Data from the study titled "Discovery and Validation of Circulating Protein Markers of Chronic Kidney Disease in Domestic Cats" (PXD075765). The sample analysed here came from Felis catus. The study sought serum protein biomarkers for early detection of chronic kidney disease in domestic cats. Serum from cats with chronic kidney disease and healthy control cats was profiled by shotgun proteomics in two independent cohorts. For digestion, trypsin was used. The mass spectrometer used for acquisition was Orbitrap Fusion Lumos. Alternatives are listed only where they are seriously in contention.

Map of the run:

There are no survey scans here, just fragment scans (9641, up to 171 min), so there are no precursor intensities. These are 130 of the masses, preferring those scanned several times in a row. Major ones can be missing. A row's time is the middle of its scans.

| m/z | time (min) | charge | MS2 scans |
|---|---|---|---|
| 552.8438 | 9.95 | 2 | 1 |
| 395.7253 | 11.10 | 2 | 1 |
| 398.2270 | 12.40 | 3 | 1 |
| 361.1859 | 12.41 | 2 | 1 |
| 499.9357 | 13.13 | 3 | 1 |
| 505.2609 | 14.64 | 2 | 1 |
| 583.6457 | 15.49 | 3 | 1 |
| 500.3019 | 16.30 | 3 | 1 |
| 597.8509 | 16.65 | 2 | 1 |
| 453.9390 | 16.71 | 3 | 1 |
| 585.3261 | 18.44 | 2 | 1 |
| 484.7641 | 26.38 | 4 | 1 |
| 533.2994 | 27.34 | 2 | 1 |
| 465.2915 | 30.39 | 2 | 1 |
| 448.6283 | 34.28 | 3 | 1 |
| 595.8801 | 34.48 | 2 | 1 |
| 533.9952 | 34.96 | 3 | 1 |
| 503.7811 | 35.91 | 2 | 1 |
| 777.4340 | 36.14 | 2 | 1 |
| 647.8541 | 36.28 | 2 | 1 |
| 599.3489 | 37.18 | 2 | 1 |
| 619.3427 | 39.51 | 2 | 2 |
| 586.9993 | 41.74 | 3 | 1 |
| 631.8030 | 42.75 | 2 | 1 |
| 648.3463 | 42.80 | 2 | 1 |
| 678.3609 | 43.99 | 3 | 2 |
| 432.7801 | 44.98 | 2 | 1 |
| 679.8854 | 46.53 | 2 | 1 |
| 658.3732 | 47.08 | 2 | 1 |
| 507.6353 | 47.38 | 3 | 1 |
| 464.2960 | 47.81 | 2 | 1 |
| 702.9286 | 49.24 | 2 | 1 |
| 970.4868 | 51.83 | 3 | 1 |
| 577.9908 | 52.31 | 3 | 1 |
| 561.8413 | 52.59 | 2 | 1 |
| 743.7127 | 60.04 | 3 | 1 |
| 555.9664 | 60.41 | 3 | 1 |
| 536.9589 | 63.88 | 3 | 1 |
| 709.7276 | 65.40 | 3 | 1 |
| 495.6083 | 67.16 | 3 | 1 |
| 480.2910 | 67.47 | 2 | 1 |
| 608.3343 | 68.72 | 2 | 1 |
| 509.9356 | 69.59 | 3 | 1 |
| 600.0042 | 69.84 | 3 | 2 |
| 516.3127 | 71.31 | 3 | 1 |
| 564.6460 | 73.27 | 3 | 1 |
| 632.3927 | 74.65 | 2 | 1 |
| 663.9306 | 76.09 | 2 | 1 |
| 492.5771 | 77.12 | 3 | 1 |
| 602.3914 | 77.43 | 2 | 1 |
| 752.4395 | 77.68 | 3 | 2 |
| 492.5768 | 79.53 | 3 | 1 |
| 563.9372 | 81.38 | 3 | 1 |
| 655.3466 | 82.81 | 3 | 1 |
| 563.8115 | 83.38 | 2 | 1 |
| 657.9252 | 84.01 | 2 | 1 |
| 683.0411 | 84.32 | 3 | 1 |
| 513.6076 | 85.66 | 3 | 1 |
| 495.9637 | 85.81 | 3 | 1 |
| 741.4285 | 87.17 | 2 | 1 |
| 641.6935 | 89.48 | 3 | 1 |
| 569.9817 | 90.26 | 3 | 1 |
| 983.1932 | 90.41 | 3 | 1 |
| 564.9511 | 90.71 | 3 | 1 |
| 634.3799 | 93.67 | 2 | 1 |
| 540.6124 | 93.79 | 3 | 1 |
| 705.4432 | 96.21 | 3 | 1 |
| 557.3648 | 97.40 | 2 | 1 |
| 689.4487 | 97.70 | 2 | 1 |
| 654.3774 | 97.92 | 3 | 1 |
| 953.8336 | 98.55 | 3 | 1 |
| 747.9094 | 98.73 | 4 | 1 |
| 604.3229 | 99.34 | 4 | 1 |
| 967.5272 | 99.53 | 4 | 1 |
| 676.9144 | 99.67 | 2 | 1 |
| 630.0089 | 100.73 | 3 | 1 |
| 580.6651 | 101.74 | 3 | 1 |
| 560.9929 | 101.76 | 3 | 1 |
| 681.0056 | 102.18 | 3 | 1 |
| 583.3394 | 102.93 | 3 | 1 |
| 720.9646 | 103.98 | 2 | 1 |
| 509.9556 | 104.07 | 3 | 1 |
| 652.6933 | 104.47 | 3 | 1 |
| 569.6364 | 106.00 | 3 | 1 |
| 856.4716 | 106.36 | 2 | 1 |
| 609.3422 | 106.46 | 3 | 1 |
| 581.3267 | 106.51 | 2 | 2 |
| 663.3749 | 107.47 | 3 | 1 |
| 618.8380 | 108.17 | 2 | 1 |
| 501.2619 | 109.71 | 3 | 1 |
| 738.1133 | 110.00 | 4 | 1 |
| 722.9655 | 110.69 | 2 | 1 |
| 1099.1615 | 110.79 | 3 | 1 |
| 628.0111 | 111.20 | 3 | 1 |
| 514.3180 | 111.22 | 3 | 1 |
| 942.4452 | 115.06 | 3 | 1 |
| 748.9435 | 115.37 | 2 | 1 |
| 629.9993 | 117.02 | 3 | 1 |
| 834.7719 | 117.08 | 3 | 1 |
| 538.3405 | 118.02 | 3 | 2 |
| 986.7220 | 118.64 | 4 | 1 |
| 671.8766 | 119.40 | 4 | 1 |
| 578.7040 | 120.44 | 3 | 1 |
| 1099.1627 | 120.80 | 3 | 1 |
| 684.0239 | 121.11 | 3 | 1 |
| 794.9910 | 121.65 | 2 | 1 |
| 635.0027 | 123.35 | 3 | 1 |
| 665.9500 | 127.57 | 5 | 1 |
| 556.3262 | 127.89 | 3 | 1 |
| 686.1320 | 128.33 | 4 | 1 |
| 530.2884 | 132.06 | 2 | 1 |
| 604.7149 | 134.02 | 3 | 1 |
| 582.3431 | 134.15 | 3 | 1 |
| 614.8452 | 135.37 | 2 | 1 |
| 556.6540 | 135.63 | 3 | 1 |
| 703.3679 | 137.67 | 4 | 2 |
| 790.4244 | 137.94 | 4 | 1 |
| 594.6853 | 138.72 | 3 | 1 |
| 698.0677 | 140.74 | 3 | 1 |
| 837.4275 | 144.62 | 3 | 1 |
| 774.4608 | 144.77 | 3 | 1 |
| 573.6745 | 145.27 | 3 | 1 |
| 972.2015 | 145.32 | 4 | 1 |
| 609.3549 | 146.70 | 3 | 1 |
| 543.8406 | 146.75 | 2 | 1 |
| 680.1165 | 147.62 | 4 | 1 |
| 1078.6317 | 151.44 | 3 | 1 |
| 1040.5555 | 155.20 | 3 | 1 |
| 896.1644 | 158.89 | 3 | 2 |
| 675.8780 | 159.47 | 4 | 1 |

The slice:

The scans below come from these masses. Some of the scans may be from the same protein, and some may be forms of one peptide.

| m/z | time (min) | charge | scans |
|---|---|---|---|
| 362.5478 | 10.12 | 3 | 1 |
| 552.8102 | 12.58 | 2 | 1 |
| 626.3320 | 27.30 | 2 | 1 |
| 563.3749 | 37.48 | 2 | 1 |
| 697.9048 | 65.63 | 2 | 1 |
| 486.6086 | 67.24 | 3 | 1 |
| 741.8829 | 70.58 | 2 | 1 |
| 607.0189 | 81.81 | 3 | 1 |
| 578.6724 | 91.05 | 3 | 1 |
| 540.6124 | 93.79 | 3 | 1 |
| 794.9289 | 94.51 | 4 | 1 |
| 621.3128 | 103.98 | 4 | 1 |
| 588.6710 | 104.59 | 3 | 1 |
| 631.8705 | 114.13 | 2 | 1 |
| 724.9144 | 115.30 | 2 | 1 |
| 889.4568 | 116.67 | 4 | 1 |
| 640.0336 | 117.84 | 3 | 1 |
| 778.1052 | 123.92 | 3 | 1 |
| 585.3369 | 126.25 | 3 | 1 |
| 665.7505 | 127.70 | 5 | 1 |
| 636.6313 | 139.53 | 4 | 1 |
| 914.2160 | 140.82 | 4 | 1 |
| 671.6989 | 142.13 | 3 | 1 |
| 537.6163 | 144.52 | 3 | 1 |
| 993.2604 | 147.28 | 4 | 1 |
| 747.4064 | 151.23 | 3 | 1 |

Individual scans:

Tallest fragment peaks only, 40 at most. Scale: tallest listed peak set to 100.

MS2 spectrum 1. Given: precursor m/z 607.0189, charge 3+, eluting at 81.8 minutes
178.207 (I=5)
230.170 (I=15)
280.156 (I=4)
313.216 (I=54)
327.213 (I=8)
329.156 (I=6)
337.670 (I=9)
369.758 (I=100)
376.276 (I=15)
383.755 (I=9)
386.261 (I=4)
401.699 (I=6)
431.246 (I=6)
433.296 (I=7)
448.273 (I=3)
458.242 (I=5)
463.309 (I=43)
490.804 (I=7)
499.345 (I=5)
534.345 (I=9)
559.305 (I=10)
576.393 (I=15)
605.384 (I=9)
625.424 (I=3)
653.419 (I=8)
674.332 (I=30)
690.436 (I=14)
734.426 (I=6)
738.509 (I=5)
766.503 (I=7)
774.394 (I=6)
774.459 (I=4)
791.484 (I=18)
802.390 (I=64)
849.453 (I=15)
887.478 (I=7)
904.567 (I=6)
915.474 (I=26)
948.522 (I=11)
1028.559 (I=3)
Annotation: y1 +K[TMT6plex] (376.276) | y2 +S (463.309) | y3 +L (576.393) | y4 +N (690.436) | y5 +T (791.484) | y6 +L (904.567) | b2 +[TMT6plex]-SN (431.246) | b3 +Q (559.305) | b4 +D (674.332) | b5 +Q (802.390) | b6 +I (915.474) | b7 +L (1028.559) | y5-NH3 (774.459) | a5 (774.394) | a6 (887.478) | whole tag (230.170)
Sequence: [TMT6plex]-SNQDQILTNLSK[TMT6plex] [99%]
From: Procollagen C-endopeptidase enhancer (PCOLCE, A0ABI7W876)

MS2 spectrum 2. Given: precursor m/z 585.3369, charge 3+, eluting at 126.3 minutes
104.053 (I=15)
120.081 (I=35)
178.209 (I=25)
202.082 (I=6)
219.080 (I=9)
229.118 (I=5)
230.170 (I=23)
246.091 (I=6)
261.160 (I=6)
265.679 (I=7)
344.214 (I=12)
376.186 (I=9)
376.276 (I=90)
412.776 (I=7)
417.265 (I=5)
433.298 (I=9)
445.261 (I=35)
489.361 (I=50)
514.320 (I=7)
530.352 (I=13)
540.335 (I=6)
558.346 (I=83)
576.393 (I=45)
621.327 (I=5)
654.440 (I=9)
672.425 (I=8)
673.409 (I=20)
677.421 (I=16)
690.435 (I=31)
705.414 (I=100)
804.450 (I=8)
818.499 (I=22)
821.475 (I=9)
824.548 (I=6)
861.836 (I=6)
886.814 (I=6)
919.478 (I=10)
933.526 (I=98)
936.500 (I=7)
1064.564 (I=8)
Annotation: none made
Sequence: no peptide assigned

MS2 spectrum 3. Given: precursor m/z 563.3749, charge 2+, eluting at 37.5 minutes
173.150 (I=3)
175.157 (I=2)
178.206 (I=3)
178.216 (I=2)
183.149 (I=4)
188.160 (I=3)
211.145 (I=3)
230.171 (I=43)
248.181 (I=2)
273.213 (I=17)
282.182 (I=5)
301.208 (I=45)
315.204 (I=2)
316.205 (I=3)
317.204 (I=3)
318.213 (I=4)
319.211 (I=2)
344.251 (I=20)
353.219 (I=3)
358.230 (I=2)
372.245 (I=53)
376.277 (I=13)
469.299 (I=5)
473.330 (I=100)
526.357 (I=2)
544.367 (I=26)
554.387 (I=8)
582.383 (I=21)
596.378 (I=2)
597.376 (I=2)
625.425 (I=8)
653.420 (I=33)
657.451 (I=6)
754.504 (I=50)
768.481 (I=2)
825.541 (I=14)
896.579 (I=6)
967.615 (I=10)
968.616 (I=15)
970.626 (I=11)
Annotation: y1 +K[TMT6plex] (376.277) | y2 +P (473.330) | y3 +A (544.367) | y4 +L (657.451) | y5 +P (754.504) | y6 +A (825.541) | b1 +[TMT6plex]-A (301.208) | b2 +A (372.245) | b3 +P (469.299) | b4 +L (582.383) | b5 +A (653.420) | y3-H2O (526.357) | a1 (273.213) | a2 (344.251) | a4 (554.387) | a5 (625.425) | internal PL-CO (183.149) | internal PL (211.145) | internal APL (282.182) | internal APLA (353.219) | whole tag (230.171)
Sequence: [TMT6plex]-AAPLAPK[TMT6plex] [99%]
From: SOGA coiled-coil domain-containing protein (MTCL3, A0ABI7XHH6)

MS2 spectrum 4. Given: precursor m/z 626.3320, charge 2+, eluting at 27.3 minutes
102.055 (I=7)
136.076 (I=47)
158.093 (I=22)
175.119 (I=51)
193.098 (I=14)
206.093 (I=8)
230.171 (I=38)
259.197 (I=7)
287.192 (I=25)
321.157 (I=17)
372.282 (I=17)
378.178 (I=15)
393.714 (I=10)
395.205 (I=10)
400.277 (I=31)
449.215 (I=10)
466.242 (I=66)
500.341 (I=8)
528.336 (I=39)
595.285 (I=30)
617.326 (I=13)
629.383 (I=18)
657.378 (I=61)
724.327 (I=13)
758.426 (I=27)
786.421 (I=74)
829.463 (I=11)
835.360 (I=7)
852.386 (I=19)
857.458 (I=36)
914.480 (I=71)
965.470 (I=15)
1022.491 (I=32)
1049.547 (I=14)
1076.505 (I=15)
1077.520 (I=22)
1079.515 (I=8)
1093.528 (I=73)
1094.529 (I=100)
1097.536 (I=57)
Annotation: y1 +R (175.119) | y3 +GY (395.205) | y4 +A (466.242) | y5 +E (595.285) | y6 +E (724.327) | y7 +Q (852.386) | y8 +L (965.470) | b1 +[TMT6plex]-G (287.192) | b2 +L (400.277) | b3 +Q (528.336) | b4 +E (657.378) | b5 +E (786.421) | b6 +A (857.458) | b7 +G (914.480) | y1-NH3 (158.093) | y2-NH3 (321.157) | y3-NH3 (378.178) | y4-NH3 (449.215) | y7-NH3 (835.360) | a1 (259.197) | a2 (372.282) | a3 (500.341) | a4 (629.383) | a5 (758.426) | a6 (829.463) | prec-H2O++ (617.326) | imm(E) (102.055) | imm(Y) (136.076) | whole tag (230.171)
Sequence: [TMT6plex]-GLQEEAGYR [99%]
From: C4a anaphylatoxin (A0ABI7YU38)

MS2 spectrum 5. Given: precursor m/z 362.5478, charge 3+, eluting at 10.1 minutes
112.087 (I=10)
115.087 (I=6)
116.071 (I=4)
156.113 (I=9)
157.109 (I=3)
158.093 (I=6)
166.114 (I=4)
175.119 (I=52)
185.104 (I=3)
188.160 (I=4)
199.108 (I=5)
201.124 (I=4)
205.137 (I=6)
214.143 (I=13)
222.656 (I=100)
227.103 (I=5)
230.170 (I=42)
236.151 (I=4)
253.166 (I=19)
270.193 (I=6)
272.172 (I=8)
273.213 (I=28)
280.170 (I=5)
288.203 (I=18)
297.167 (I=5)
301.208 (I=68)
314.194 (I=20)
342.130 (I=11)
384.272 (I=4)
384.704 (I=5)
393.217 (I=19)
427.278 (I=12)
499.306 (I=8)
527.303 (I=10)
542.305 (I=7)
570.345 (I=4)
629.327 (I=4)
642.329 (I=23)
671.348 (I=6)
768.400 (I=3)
Annotation: y1 +R (175.119) | y2++ +R (166.114) | y3++ +L (222.656) | y4++ +D (280.170) | y6++ +PE (393.217) | b1 +[TMT6plex]-A (301.208) | b3 +PE (527.303) | b4 +D (642.329) | y1-H2O (157.109) | y1-NH3 (158.093) | y2-NH3 (314.194) | y3-NH3 (427.278) | y3-NH3++ (214.143) | y4-NH3 (542.305) | y5-NH3 (671.348) | y6-NH3 (768.400) | y6-NH3++ (384.704) | a1 (273.213) | a3 (499.306) | internal PE-CO (199.108) | internal PE (227.103) | internal LR (270.193) | internal PED (342.130) | imm(R-NH3) (112.087) | whole tag (230.170)
Sequence: [TMT6plex]-APEDLRR [99%]
From: C4a anaphylatoxin (A0ABI7YU38)

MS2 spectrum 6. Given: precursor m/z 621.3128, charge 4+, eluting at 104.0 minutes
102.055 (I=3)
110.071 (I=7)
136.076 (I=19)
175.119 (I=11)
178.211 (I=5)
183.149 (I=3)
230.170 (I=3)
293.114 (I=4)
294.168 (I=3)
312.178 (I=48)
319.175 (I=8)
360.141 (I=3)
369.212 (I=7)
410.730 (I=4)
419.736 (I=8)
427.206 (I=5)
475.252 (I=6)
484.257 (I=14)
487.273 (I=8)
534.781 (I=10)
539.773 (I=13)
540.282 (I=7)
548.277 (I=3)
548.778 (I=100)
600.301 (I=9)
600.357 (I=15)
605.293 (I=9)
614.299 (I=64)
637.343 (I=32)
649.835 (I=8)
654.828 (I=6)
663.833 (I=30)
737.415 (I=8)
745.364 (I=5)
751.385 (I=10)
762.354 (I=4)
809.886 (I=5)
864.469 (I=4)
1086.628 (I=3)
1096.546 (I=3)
Annotation: y1 +R (175.119) | y2 +H (312.178) | y3 +D (427.206) | y5 +PL (637.343) | y5++ (319.175) | y6 +N (751.385) | y7 +L (864.469) | b3 +[TMT6plex]-EGA (487.273) | b4 +I (600.357) | b5 +H (737.415) | b5++ (369.212) | b6++ +T (419.736) | b7++ +E (484.257) | b8 +E (1096.546) | b8++ (548.778) | b9++ +M (614.299) | b10++ +V (663.833) | b11++ +Y (745.364) | b12++ +E (809.886) | y2-H2O (294.168) | b6-H2O++ (410.730) | b7-H2O++ (475.252) | b8-H2O++ (539.773) | b9-H2O++ (605.293) | b10-H2O++ (654.828) | internal YE (293.114) | internal TEE (360.141) | imm(E) (102.055) | imm(H) (110.071) | imm(Y) (136.076) | whole tag (230.170)
Sequence: [TMT6plex]-EGAIHTEEMVYELNPLDHR [99%]
From: C4a anaphylatoxin (A0ABI7YU38)

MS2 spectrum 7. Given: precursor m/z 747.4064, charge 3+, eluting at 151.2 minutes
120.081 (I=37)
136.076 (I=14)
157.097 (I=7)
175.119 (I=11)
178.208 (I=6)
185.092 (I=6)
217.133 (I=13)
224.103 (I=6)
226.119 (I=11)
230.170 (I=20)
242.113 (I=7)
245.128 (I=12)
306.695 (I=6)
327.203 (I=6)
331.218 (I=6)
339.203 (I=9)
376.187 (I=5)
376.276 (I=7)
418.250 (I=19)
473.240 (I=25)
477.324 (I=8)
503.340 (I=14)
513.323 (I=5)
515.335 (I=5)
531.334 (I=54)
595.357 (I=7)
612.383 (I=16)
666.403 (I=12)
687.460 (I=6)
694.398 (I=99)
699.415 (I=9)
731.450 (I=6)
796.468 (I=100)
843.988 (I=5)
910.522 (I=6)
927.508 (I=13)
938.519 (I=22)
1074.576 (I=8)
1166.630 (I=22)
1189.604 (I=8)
Annotation: y1 +R (175.119) | y4 +QLV (515.335) | y5 +P (612.383) | y5++ (306.695) | y6 +S (699.415) | y7 +P (796.468) | y8 +M (927.508) | y9 +F (1074.576) | y10 +D (1189.604) | b1 +[TMT6plex]-T (331.218) | b2 +S (418.250) | b3 +I (531.334) | b4 +Y (694.398) | b6 +PF (938.519) | b8 +LD (1166.630) | y5-NH3 (595.357) | b3-H2O (513.323) | a3 (503.340) | a4 (666.403) | a6 (910.522) | internal PS-CO (157.097) | internal PS (185.092) | internal PF-CO (217.133) | internal PQ (226.119) | internal PF (245.128) | internal PQL (339.203) | internal FLD (376.187) | internal PFLD (473.240) | imm(F) (120.081) | imm(Y) (136.076) | whole tag (230.170)
Sequence: [TMT6plex]-TSIYPFLDFMPSPQLVR [99%]
From: Biotinidase (BTD, A0ABI7ZYL9)

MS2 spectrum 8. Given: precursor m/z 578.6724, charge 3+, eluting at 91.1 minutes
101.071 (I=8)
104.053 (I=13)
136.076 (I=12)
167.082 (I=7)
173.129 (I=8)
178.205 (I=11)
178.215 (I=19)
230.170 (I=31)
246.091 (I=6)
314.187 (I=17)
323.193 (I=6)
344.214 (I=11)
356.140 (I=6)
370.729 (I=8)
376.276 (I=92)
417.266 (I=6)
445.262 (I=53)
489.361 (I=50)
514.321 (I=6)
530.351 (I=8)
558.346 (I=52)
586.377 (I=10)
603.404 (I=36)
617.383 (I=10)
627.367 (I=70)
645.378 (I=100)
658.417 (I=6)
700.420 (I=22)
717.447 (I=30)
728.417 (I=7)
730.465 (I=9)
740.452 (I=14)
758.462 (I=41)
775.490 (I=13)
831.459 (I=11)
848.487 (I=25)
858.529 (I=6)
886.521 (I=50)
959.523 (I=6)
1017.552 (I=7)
Annotation: y1 +K[TMT6plex] (376.276) | y2 +L (489.361) | y3 +N (603.404) | y4 +N (717.447) | y5 +M (848.487) | b1 +[TMT6plex]-N (344.214) | b2 +T (445.262) | b3 +L (558.346) | b4 +S (645.378) | b5 +L (758.462) | b6 +Q (886.521) | y3-NH3 (586.377) | y4-NH3 (700.420) | y5-NH3 (831.459) | y6-NH3 (959.523) | b4-H2O (627.367) | b5-H2O (740.452) | a2 (417.266) | a3 (530.351) | a4 (617.383) | a5 (730.465) | a6 (858.529) | internal MN (246.091) | imm(Q) (101.071) | imm(M) (104.053) | whole tag (230.170)
Sequence: [TMT6plex]-NTLSLQMNNLK[TMT6plex] [75%] / something unlisted [25%]

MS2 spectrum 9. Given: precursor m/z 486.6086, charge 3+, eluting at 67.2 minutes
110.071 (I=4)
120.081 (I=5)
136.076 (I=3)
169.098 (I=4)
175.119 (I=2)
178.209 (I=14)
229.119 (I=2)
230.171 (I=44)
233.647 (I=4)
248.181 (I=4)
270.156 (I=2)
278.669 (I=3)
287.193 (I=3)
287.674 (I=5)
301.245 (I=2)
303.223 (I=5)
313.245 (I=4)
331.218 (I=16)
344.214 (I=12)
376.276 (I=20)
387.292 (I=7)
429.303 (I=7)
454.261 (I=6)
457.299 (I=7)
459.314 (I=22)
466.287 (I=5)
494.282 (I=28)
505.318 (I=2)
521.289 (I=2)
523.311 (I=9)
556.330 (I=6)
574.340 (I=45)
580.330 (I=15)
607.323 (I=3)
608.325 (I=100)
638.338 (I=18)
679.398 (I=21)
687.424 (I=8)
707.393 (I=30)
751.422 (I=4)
Annotation: y1 +K[TMT6plex] (376.276) | y2 +M[Oxidation] (523.311) | y3 +D (638.338) | y4 +L (751.422) | b1 +[TMT6plex]-T (331.218) | b2 +Y (494.282) | b3 +N (608.325) | b4 +V (707.393) | y2-CH4SO (459.314) | y3-CH4SO (574.340) | y4-CH4SO (687.424) | a1 (303.223) | a2 (466.287) | a3 (580.330) | a4 (679.398) | internal LD (229.119) | imm(Y) (136.076) | whole tag (230.171)
Sequence: [TMT6plex]-TYNVLDM[Oxidation]K[TMT6plex] [99%]
From: C4a anaphylatoxin (A0ABI7YU38)

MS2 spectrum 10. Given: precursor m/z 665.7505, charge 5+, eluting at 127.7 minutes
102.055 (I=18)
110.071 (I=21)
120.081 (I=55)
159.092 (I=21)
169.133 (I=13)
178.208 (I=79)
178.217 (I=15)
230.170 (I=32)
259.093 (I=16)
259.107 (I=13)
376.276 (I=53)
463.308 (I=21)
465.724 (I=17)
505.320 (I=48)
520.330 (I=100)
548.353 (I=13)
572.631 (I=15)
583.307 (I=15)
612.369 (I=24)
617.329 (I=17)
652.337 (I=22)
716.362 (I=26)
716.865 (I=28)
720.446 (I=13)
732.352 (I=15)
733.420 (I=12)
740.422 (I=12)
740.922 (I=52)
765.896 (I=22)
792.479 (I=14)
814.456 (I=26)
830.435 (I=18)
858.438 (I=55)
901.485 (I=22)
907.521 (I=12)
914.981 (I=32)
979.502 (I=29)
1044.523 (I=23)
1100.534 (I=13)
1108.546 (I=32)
Annotation: y1 +K[TMT6plex] (376.276) | y2 +S (463.308) | y3 +G (520.330) | y5 +SL (720.446) | b3 +[TMT6plex]-SHE (583.307) | b9++ (652.337) | b10++ +Q (716.362) | b11++ +V (765.896) | b13++ +QG (858.438) | b13+++ (572.631) | b14++ +L (914.981) | b15++ +E (979.502) | b17++ +EE (1108.546) | internal EE (259.093) | imm(E) (102.055) | imm(H) (110.071) | imm(F) (120.081) | whole tag (230.170) | b10++ isotope (716.865)
Sequence: [TMT6plex]-SHELQLN[Deamidated]NHQVQGLEEELEFSLGSK[TMT6plex] [45%] / [TMT6plex]-SHELQLNN[Deamidated]HQVQGLEEELEFSLGSK[TMT6plex] [30%] / [TMT6plex]-SHELQ[Deamidated]LNNHQVQGLEEELEFSLGSK[TMT6plex] [20%]
Localization is not certain.
From: C4a anaphylatoxin (A0ABI7YU38)

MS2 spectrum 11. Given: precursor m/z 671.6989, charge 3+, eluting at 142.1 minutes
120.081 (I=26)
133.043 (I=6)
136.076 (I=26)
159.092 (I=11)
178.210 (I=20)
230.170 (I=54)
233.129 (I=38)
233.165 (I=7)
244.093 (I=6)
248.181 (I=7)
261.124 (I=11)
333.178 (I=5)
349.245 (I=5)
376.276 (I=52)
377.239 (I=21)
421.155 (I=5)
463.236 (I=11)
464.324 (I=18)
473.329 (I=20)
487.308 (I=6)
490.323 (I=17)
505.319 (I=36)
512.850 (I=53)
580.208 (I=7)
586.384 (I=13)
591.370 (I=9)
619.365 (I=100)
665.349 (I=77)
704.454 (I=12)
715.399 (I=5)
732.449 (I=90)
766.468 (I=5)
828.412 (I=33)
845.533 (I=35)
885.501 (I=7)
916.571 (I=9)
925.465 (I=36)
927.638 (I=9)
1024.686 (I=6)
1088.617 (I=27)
Annotation: y1 +K[TMT6plex] (376.276) | y2 +E (505.319) | y3 +C[Carbamidomethyl] (665.349) | y3++ (333.178) | y4 +Y (828.412) | y5 +P (925.465) | y5++ (463.236) | b1 +[TMT6plex]-F (377.239) | b2 +L (490.323) | b3 +E (619.365) | b4 +I (732.449) | b5 +L (845.533) | b6 +A (916.571) | b8 +GD (1088.617) | y2-H2O (487.308) | a1 (349.245) | a3 (591.370) | a4 (704.454) | internal PY-CO (233.129) | internal AGD (244.093) | internal PY (261.124) | internal PYC[Carbamidomethyl] (421.155) | imm(F) (120.081) | imm(C(cam)) (133.043) | imm(Y) (136.076) | whole tag (230.170)
Sequence: [TMT6plex]-FLEILAGDPYC[Carbamidomethyl]EK[TMT6plex] [99%]
From: Biotinidase (BTD, A0ABI7ZYL9)

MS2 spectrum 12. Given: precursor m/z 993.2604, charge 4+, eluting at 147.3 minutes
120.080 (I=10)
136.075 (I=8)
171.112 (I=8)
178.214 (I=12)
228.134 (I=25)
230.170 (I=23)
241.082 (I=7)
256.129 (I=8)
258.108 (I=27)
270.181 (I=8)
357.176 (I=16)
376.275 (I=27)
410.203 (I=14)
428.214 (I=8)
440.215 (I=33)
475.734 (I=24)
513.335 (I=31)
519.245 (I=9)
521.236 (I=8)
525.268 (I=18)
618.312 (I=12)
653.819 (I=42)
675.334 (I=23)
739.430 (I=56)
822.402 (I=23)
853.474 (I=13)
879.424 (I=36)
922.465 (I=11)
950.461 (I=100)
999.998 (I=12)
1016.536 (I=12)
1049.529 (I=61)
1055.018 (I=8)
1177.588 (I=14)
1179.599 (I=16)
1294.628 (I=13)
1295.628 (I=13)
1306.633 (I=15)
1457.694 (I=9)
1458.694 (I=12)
Annotation: y1 +K[TMT6plex] (376.275) | y2 +H (513.335) | y4 +PE (739.430) | y5 +N (853.474) | y6 +Y (1016.536) | y7 +Y (1179.599) | y8 +D (1294.628) | y9 +Y (1457.694) | b2 +[TMT6plex]-EC[Carbamidomethyl] (519.245) | b3 +V (618.312) | b4 +G (675.334) | b5 +F (822.402) | b6 +G (879.424) | b7 +A (950.461) | b8 +V (1049.529) | b9 +Q (1177.588) | b10 +E (1306.633) | y16-NH3++ (1055.018) | a7 (922.465) | internal AV (171.112) | internal VQ (228.134) | internal PAS (256.129) | internal QE (258.108) | internal VAV (270.181) | internal VQE (357.176) | internal AVQE (428.214) | imm(F) (120.080) | imm(Y) (136.075) | whole tag (230.170) | y8 isotope (1295.628) | y9 isotope (1458.694)
Sequence: [TMT6plex]-EC[Carbamidomethyl]VGFGAVQEVAVGLVQPASATLYDYYNPEHK[TMT6plex] [99%]
From: C4a anaphylatoxin (A0ABI7YU38)

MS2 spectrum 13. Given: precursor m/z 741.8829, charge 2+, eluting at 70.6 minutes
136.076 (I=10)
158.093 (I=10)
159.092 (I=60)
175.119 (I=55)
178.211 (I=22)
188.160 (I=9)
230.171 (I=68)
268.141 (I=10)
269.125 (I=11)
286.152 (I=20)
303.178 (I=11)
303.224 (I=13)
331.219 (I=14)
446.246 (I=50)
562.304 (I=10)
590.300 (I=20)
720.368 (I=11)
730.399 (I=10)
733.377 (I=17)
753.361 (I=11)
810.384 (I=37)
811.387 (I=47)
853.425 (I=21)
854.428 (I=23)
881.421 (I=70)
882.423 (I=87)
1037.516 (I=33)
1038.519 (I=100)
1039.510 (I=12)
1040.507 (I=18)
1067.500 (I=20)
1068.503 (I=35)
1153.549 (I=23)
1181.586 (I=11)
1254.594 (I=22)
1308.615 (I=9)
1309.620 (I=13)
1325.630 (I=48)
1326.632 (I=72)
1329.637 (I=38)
Annotation: y1 +R (175.119) | y2 +Q (303.178) | y6 (730.399) | y9 +GSY (1037.516) | b1 +[TMT6plex]-T (331.219) | b2 +D (446.246) | b4 +GS (590.300) | b5 +Y (753.361) | b6 +G (810.384) | b7 +A (881.421) | b8 +W (1067.500) | y1-NH3 (158.093) | y2-NH3 (286.152) | a1 (303.224) | a4 (562.304) | a7 (853.425) | a8 (1039.510) | imm(Y) (136.076) | imm(W) (159.092) | whole tag (230.171)
Sequence: [TMT6plex]-TDGSYGAWIQR [99%]
From: C4a anaphylatoxin (A0ABI7YU38)

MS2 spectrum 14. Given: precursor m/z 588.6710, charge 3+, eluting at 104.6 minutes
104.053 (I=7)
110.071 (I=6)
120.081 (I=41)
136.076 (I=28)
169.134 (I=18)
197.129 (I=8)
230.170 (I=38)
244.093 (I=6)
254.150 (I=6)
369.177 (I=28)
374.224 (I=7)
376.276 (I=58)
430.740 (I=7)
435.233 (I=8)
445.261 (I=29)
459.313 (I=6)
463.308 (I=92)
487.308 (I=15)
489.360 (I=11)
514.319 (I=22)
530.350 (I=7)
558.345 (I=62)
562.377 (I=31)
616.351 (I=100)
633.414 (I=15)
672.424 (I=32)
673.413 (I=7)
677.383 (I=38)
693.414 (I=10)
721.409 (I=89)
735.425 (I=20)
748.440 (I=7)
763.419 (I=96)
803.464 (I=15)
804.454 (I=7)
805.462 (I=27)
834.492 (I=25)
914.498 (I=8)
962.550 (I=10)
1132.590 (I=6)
Annotation: y1 +K[TMT6plex] (376.276) | y2 +S (463.308) | y3 +V (562.377) | y4 +A (633.414) | y5 +D (748.440) | y6 +G (805.462) | b2 +[TMT6plex]-GS (374.224) | b3 +L (487.308) | b4 +E (616.351) | b5 +F (763.419) | a3 (459.313) | a5 (735.425) | internal PV-CO (169.134) | internal PV (197.129) | internal GDA (244.093) | internal PVG (254.150) | internal PVGD (369.177) | imm(F) (120.081) | whole tag (230.170)
Sequence: [TMT6plex]-GSLEFPVGDAVSK[TMT6plex] [99%]
From: C4a anaphylatoxin (A0ABI7YU38)

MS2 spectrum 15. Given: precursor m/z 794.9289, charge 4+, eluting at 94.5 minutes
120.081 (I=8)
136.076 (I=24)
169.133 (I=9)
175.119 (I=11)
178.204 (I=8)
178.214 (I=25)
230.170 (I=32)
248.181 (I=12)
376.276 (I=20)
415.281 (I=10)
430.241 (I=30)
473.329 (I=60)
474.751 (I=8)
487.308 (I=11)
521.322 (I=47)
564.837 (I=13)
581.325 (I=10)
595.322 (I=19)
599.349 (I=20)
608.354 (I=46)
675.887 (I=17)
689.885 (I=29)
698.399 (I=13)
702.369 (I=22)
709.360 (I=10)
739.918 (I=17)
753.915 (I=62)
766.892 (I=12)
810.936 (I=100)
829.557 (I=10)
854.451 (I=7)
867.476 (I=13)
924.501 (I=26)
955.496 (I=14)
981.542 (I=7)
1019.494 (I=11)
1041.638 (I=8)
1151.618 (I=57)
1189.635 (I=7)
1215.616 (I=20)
Annotation: none made
Sequence: no peptide assigned
Several fragments fit a peptide of similar m/z: [TMT6plex]-EK[TMT6plex]LPDSSYQNINIPVTQNM[Oxidation]VPSAR, charge 4, m/z 794.68; its peaks: y1 (175.119) | y4 (430.241) | b3 (829.557) | y9 (1019.494) | b5 (1041.638) | y11 (1215.616)

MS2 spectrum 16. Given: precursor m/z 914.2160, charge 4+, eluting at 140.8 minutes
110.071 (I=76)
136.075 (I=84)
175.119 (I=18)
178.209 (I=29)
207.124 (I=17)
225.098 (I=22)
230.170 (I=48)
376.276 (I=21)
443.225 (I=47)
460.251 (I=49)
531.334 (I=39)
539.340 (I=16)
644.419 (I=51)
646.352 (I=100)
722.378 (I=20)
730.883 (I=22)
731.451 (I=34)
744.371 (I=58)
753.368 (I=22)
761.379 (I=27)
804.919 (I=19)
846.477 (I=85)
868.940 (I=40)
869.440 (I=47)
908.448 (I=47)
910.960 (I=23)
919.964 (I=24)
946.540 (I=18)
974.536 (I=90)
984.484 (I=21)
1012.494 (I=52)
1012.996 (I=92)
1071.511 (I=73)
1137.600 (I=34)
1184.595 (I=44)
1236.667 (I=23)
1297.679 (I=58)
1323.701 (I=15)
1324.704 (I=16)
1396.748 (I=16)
Annotation: y1 +R (175.119) | y4 +PTS (460.251) | y6 +SV (646.352) | y7 +D (761.379) | y8 +F (908.448) | y9 +Y (1071.511) | y10 +L (1184.595) | y11 +L (1297.679) | y12 +V (1396.748) | b3 +[TMT6plex]-LTS (531.334) | b4 +L (644.419) | b5 +S (731.451) | b6 +D (846.477) | b7 +Q (974.536) | b8 +Y (1137.600) | b9 +V (1236.667) | b10 +S (1323.701) | b11++ +H (730.883) | b13++ +FE (868.940) | b16++ +TEG (1012.494) | b18+++ +PH (753.368) | y4-NH3 (443.225) | a7 (946.540) | internal SH (225.098) | imm(H) (110.071) | imm(Y) (136.075) | whole tag (230.170) | b13++ isotope (869.440) | b16++ isotope (1012.996) | b10 isotope (1324.704)
Sequence: [TMT6plex]-LTSLSDQYVSHFETEGPHVLLYFDSVPTSR [99%]
From: C4a anaphylatoxin (A0ABI7YU38)

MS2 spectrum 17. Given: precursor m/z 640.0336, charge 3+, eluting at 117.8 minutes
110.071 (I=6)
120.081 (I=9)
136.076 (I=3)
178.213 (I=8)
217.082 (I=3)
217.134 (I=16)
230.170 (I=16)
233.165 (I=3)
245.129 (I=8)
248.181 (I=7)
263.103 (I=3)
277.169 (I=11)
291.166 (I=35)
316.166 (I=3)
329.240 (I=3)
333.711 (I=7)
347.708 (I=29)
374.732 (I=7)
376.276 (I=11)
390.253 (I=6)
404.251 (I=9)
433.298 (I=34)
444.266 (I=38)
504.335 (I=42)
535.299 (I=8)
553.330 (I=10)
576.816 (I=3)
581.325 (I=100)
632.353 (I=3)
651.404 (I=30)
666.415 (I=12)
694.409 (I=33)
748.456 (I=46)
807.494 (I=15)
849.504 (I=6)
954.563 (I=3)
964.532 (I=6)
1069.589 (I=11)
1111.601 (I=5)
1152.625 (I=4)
Annotation: y1 +K[TMT6plex] (376.276) | y2 +G (433.298) | y3 +A (504.335) | y4 +F (651.404) | y5 +P (748.456) | y5++ (374.732) | y6 +T (849.504) | y7 +D (964.532) | y8 +F (1111.601) | b1 +[TMT6plex]-V (329.240) | b2 +D (444.266) | b3 +H (581.325) | b3++ (291.166) | b4 +I (694.409) | b4++ (347.708) | b5 +I (807.494) | b5++ (404.251) | b6 +F (954.563) | b7 +D (1069.589) | b7++ (535.299) | b8-H2O (1152.625) | b8-H2O++ (576.816) | a3 (553.330) | a4 (666.415) | internal DT (217.082) | internal PF-CO (217.134) | internal PF (245.129) | internal FD (263.103) | internal PFA (316.166) | imm(H) (110.071) | imm(F) (120.081) | whole tag (230.170)
Sequence: [TMT6plex]-VDHIIFDTPFAGK[TMT6plex] [99%]
From: Biotinidase (BTD, A0ABI7ZYL9)

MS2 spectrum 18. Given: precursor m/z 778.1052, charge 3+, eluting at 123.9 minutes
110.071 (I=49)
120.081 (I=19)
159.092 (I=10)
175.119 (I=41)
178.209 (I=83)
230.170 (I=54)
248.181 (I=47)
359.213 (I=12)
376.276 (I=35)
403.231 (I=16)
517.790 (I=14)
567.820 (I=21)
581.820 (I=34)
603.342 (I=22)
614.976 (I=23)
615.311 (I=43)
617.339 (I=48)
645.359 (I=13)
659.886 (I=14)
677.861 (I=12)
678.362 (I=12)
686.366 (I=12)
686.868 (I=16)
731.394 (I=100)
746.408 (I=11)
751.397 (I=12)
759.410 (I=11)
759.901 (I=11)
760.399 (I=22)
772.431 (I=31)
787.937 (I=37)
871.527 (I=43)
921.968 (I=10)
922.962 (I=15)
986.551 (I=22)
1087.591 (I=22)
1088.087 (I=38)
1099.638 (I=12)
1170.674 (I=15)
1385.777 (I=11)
Annotation: y1 +R (175.119) | y3 +ID (403.231) | y5 +LE (645.359) | y7 +LI (871.527) | y8 +D (986.551) | y9 +L (1099.638) | y10 +A (1170.674) | y12 +SQ (1385.777) | b5++ (517.790) | b6++ +Q (581.820) | b7++ +A (617.339) | b9++ +LD (731.394) | b10++ +L (787.937) | prec-NH3+++ (772.431) | whole tag (230.170)
Sequence: [TMT6plex]-AK[TMT6plex]EC[Carbamidomethyl]SQALDLILEIDR [99%]
From: 1-alkyl-2-acetylglycerophosphocholine esterase (PLA2G7, A0ABI7Z2M3)

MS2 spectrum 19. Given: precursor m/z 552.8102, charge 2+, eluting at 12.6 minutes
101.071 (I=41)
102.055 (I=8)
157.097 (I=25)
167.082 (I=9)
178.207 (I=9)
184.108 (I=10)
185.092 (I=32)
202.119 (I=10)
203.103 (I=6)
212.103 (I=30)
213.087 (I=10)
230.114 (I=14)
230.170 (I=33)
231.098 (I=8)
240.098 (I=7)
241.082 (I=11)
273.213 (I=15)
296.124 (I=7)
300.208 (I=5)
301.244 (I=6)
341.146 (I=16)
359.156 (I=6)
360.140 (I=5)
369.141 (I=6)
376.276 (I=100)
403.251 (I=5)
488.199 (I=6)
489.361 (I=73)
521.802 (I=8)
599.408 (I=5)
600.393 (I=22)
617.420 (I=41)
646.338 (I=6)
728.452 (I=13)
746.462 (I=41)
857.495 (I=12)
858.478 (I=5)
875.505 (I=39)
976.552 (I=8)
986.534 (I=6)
Annotation: y1 +K[TMT6plex] (376.276) | y3 +LQ (617.420) | y4 +E (746.462) | b2 +[Acetyl]-AA (185.092) | b4 +SS (359.156) | b5 +E (488.199) | y3-H2O (599.408) | y3-NH3 (600.393) | y4-H2O (728.452) | b2-H2O (167.082) | b4-H2O (341.146) | a2 (157.097) | imm(Q) (101.071) | imm(E) (102.055) | whole tag (230.170)
Sequence: [Acetyl]-AASSELQK[TMT6plex] [20%] / [Acetyl]-AASSLEQK[TMT6plex] [15%] / something unlisted [65%]
Two adjacent residues could be the other way round.

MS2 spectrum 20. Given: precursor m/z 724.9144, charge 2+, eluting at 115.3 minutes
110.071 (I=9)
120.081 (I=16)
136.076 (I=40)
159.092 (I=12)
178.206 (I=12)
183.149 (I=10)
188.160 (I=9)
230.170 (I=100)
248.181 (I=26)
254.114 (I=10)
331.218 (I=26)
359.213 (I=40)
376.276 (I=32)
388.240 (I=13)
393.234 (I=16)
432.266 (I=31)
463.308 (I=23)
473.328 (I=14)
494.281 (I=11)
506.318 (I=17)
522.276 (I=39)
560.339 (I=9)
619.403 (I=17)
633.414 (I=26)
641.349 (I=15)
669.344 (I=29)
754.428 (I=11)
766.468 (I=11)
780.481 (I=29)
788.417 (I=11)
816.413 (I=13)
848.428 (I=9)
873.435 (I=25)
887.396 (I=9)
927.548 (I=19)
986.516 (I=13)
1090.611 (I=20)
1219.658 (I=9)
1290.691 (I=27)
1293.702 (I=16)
Annotation: y1 +K[TMT6plex] (376.276) | y2 +S (463.308) | y4 +GL (633.414) | y5 +F (780.481) | y6 +F (927.548) | y7 +Y (1090.611) | b1 +[TMT6plex]-E (359.213) | b2 +Y (522.276) | b3 +F (669.344) | b4 +F (816.413) | b5 +G (873.435) | b6 +L (986.516) | a1 (331.218) | a2 (494.281) | a3 (641.349) | a4 (788.417) | imm(F) (120.081) | imm(Y) (136.076) | whole tag (230.170)
Sequence: [TMT6plex]-EYFFGLSK[TMT6plex] [99%]
From: 1-alkyl-2-acetylglycerophosphocholine esterase (PLA2G7, A0ABI7Z2M3)

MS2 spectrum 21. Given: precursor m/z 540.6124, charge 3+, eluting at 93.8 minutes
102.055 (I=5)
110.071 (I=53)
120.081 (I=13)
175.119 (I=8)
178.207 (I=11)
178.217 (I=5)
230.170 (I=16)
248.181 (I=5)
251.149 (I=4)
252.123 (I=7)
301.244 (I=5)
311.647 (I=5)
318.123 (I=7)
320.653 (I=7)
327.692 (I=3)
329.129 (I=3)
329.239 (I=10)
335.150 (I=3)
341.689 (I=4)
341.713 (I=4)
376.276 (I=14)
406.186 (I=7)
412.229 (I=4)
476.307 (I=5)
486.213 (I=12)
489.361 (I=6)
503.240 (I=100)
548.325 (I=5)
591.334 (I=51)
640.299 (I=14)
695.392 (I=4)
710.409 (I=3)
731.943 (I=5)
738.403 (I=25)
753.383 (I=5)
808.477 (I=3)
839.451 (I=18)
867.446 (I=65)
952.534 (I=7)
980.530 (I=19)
Annotation: y1 +R (175.119) | y2 +C[Carbamidomethyl] (335.150) | y3 +A (406.186) | y4 +P (503.240) | y4++ (252.123) | y5 +H (640.299) | y5++ (320.653) | y6 +L (753.383) | b1 +[TMT6plex]-V (329.239) | b2 +F (476.307) | b3 +D (591.334) | b4 +F (738.403) | b5 +E (867.446) | b6 +L (980.530) | y2-NH3 (318.123) | y4-NH3 (486.213) | a1 (301.244) | a4 (710.409) | a5 (839.451) | a6 (952.534) | internal LH (251.149) | internal PAC[Carbamidomethyl] (329.129) | imm(E) (102.055) | imm(H) (110.071) | imm(F) (120.081) | whole tag (230.170)
Sequence: [TMT6plex]-VFDFELHPAC[Carbamidomethyl]R [99%]
From: Procollagen C-endopeptidase enhancer (PCOLCE, A0ABI7W876)

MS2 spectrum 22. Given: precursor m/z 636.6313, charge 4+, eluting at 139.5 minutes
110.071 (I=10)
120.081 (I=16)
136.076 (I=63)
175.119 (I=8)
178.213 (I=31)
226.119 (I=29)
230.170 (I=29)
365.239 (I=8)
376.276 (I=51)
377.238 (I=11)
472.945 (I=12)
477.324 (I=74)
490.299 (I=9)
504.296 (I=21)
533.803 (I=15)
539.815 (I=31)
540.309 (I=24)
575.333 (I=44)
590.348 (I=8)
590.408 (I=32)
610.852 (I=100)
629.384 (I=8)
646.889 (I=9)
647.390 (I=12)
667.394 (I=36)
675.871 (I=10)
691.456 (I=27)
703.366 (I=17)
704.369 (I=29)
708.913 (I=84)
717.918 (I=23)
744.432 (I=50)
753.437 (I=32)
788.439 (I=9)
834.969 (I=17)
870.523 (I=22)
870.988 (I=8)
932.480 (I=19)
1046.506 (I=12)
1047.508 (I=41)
Annotation: y1 +K[TMT6plex] (376.276) | y2 +T (477.324) | y3 +L (590.408) | y4 +T (691.456) | b5 (629.384) | b8 +LGA (870.523) | b9++ +H (504.296) | b10++ +A (539.815) | b11++ +A (575.333) | b12++ +A (610.852) | b13++ +I (667.394) | b14++ +T (717.918) | b15++ +A (753.437) | b16++ +Y (834.969) | b14-H2O++ (708.913) | b15-H2O++ (744.432) | imm(H) (110.071) | imm(Y) (136.076) | whole tag (230.170)
Sequence: [TMT6plex]-ASAGILGAHAAAITAYALTLTK[TMT6plex] [99%]
From: C4a anaphylatoxin (A0ABI7YU38)

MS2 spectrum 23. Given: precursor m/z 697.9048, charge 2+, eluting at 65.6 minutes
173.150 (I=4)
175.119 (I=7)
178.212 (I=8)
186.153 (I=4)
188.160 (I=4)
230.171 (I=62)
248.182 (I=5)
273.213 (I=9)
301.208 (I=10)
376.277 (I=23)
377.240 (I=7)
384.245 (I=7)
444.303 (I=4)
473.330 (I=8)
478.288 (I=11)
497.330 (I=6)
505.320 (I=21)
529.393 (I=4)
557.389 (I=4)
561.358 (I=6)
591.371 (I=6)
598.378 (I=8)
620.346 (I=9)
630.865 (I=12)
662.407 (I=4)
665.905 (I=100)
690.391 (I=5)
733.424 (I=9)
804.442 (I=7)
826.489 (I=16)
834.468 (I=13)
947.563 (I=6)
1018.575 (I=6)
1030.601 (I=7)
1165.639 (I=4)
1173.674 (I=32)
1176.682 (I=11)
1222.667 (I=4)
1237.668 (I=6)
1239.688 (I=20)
Annotation: none made
Sequence: no peptide assigned

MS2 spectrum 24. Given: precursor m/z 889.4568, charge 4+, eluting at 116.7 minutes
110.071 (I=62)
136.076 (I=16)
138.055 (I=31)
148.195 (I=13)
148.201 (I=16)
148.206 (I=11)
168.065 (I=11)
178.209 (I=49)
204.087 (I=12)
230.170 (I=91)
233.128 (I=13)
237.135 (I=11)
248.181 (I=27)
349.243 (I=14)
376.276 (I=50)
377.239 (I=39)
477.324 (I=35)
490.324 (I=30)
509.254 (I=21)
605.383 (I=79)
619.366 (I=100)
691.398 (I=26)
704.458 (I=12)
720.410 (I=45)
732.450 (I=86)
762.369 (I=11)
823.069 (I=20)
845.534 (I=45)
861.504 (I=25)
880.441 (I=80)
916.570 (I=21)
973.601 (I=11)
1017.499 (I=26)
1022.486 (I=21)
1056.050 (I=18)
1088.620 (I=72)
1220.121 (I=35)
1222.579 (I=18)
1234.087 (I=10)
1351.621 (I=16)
Annotation: y1 +K[TMT6plex] (376.276) | y2 +T (477.324) | y4 +GA (605.383) | y5 +D (720.410) | y6 +C[Carbamidomethyl] (880.441) | y7 +H (1017.499) | y7++ (509.254) | b1 +[TMT6plex]-F (377.239) | b2 +L (490.324) | b3 +E (619.366) | b4 +I (732.450) | b5 +L (845.534) | b6 +A (916.570) | b7 +G (973.601) | b8 +D (1088.620) | a1 (349.243) | a4 (704.458) | internal VH (237.135) | internal C[Carbamidomethyl]EK[TMT6plex]D (762.369) | internal PYC[Carbamidomethyl]EK[TMT6plex]D (1022.486) | imm(H) (110.071) | imm(Y) (136.076) | whole tag (230.170)
Sequence: [TMT6plex]-FLEILAGDPYC[Carbamidomethyl]EK[TMT6plex]DAQEVHC[Carbamidomethyl]DGATK[TMT6plex] isolated at M+1 [98%]
From: Biotinidase (BTD, A0ABI7ZYL9)

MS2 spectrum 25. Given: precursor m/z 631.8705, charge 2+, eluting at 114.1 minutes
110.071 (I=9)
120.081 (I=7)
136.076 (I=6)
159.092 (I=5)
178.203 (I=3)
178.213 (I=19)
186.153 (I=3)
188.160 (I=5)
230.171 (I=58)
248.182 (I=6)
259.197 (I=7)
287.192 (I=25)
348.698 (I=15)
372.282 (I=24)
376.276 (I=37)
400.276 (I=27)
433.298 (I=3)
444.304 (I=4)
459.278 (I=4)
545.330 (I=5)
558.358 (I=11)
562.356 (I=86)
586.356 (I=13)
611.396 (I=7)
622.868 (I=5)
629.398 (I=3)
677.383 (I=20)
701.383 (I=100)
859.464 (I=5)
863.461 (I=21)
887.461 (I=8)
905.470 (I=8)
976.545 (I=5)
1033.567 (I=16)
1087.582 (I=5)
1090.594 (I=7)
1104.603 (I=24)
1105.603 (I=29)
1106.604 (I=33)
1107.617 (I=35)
Annotation: none made
Sequence: not identified

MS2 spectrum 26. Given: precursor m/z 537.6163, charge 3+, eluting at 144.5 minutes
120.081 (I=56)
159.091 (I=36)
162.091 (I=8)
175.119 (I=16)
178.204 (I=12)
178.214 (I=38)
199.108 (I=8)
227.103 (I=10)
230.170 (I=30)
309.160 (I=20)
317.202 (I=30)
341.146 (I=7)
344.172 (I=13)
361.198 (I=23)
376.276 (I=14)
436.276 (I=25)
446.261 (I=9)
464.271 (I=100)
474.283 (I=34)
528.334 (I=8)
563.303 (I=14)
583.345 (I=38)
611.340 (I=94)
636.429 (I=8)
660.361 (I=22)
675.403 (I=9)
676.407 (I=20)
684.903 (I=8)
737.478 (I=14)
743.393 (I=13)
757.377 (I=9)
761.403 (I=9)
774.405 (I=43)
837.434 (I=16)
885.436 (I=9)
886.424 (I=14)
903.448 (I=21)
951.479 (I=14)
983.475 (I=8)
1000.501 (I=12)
Annotation: y1 +R (175.119) | y2 +W (361.198) | y3 +L (474.283) | y4 +W (660.361) | y5 +N (774.405) | y6 +E (903.448) | y7 +P (1000.501) | b1 +[TMT6plex]-S (317.202) | b2 +F (464.271) | b3 +F (611.340) | b5 +PE (837.434) | b6 +N (951.479) | y2-NH3 (344.172) | y5-NH3 (757.377) | y6-H2O (885.436) | y6-NH3 (886.424) | y7-NH3 (983.475) | b2-H2O (446.261) | a2 (436.276) | a3 (583.345) | internal PE-CO (199.108) | internal PE (227.103) | internal PEN (341.146) | imm(F) (120.081) | imm(W) (159.091) | whole tag (230.170)
Sequence: [TMT6plex]-SFFPENWLWR [99%]
From: C4a anaphylatoxin (A0ABI7YU38)

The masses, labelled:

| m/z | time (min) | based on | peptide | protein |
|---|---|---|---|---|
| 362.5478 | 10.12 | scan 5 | [TMT6plex]-APEDLRR | C4a anaphylatoxin (A0ABI7YU38) |
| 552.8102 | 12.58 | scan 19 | [Acetyl]-AASSELQK[TMT6plex] (only a guess) | - |
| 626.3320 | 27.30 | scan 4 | [TMT6plex]-GLQEEAGYR | C4a anaphylatoxin (A0ABI7YU38) |
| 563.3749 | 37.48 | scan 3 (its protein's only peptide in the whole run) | [TMT6plex]-AAPLAPK[TMT6plex] | MTCL3 (rests on one peptide) |
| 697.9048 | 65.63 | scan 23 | unknown | - |
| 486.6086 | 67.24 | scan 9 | [TMT6plex]-TYNVLDM[Oxidation]K[TMT6plex] | C4a anaphylatoxin (A0ABI7YU38) |
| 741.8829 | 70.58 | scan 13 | [TMT6plex]-TDGSYGAWIQR | C4a anaphylatoxin (A0ABI7YU38) |
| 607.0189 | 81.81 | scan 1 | [TMT6plex]-SNQDQILTNLSK[TMT6plex] | PCOLCE |
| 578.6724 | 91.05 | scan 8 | [TMT6plex]-NTLSLQMNNLK[TMT6plex] (uncertain) | - |
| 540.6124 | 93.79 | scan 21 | [TMT6plex]-VFDFELHPAC[Carbamidomethyl]R | PCOLCE |
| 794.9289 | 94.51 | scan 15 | unknown | - |
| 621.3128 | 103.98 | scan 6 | [TMT6plex]-EGAIHTEEMVYELNPLDHR | C4a anaphylatoxin (A0ABI7YU38) |
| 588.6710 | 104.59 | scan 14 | [TMT6plex]-GSLEFPVGDAVSK[TMT6plex] | C4a anaphylatoxin (A0ABI7YU38) |
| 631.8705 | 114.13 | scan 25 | unknown | - |
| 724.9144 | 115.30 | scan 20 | [TMT6plex]-EYFFGLSK[TMT6plex] | PLA2G7 |
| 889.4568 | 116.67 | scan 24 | [TMT6plex]-FLEILAGDPYC[Carbamidomethyl]EK[TMT6plex]DAQEVHC[Carbamidomethyl]DGATK[TMT6plex] isolated at M+1 | BTD |
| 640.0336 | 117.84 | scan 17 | [TMT6plex]-VDHIIFDTPFAGK[TMT6plex] | BTD |
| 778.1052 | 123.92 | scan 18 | [TMT6plex]-AK[TMT6plex]EC[Carbamidomethyl]SQALDLILEIDR | PLA2G7 |
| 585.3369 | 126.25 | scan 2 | unknown | - |
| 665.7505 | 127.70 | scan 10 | [TMT6plex]-SHELQLN[Deamidated]NHQVQGLEEELEFSLGSK[TMT6plex] (site uncertain) | C4a anaphylatoxin (A0ABI7YU38) |
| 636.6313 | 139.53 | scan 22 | [TMT6plex]-ASAGILGAHAAAITAYALTLTK[TMT6plex] | C4a anaphylatoxin (A0ABI7YU38) |
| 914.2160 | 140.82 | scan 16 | [TMT6plex]-LTSLSDQYVSHFETEGPHVLLYFDSVPTSR | C4a anaphylatoxin (A0ABI7YU38) |
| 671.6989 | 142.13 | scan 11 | [TMT6plex]-FLEILAGDPYC[Carbamidomethyl]EK[TMT6plex] | BTD |
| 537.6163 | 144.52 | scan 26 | [TMT6plex]-SFFPENWLWR | C4a anaphylatoxin (A0ABI7YU38) |
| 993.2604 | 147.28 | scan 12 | [TMT6plex]-EC[Carbamidomethyl]VGFGAVQEVAVGLVQPASATLYDYYNPEHK[TMT6plex] | C4a anaphylatoxin (A0ABI7YU38) |
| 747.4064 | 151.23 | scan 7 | [TMT6plex]-TSIYPFLDFMPSPQLVR | BTD |

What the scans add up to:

- Scans 1 and 21: 2 peptides of Procollagen C-endopeptidase enhancer (PCOLCE, A0ABI7W876). These scans cover residues 153-163 and 533-544 of its 559 residues.
- Scans 4, 5, 6, 9, 10, 12, 13, 14, 16, 22 and 26: 11 peptides of C4a anaphylatoxin (A0ABI7YU38). These scans cover residues 880-889, 1021-1033, 1040-1058, 1166-1176, 1287-1315, 1445-1469, 1487-1494, 1608-1669 and 1709-1717 of its 1848 residues.
- Scans 7, 11, 17 and 24: 4 peptides of Biotinidase (BTD, A0ABI7ZYL9). These scans cover residues 120-136, 224-236 and 358-382 of its 540 residues.
- Scans 18 and 20: 2 peptides of 1-alkyl-2-acetylglycerophosphocholine esterase (PLA2G7, A0ABI7Z2M3). These scans cover residues 295-302 and 420-435 of its 633 residues.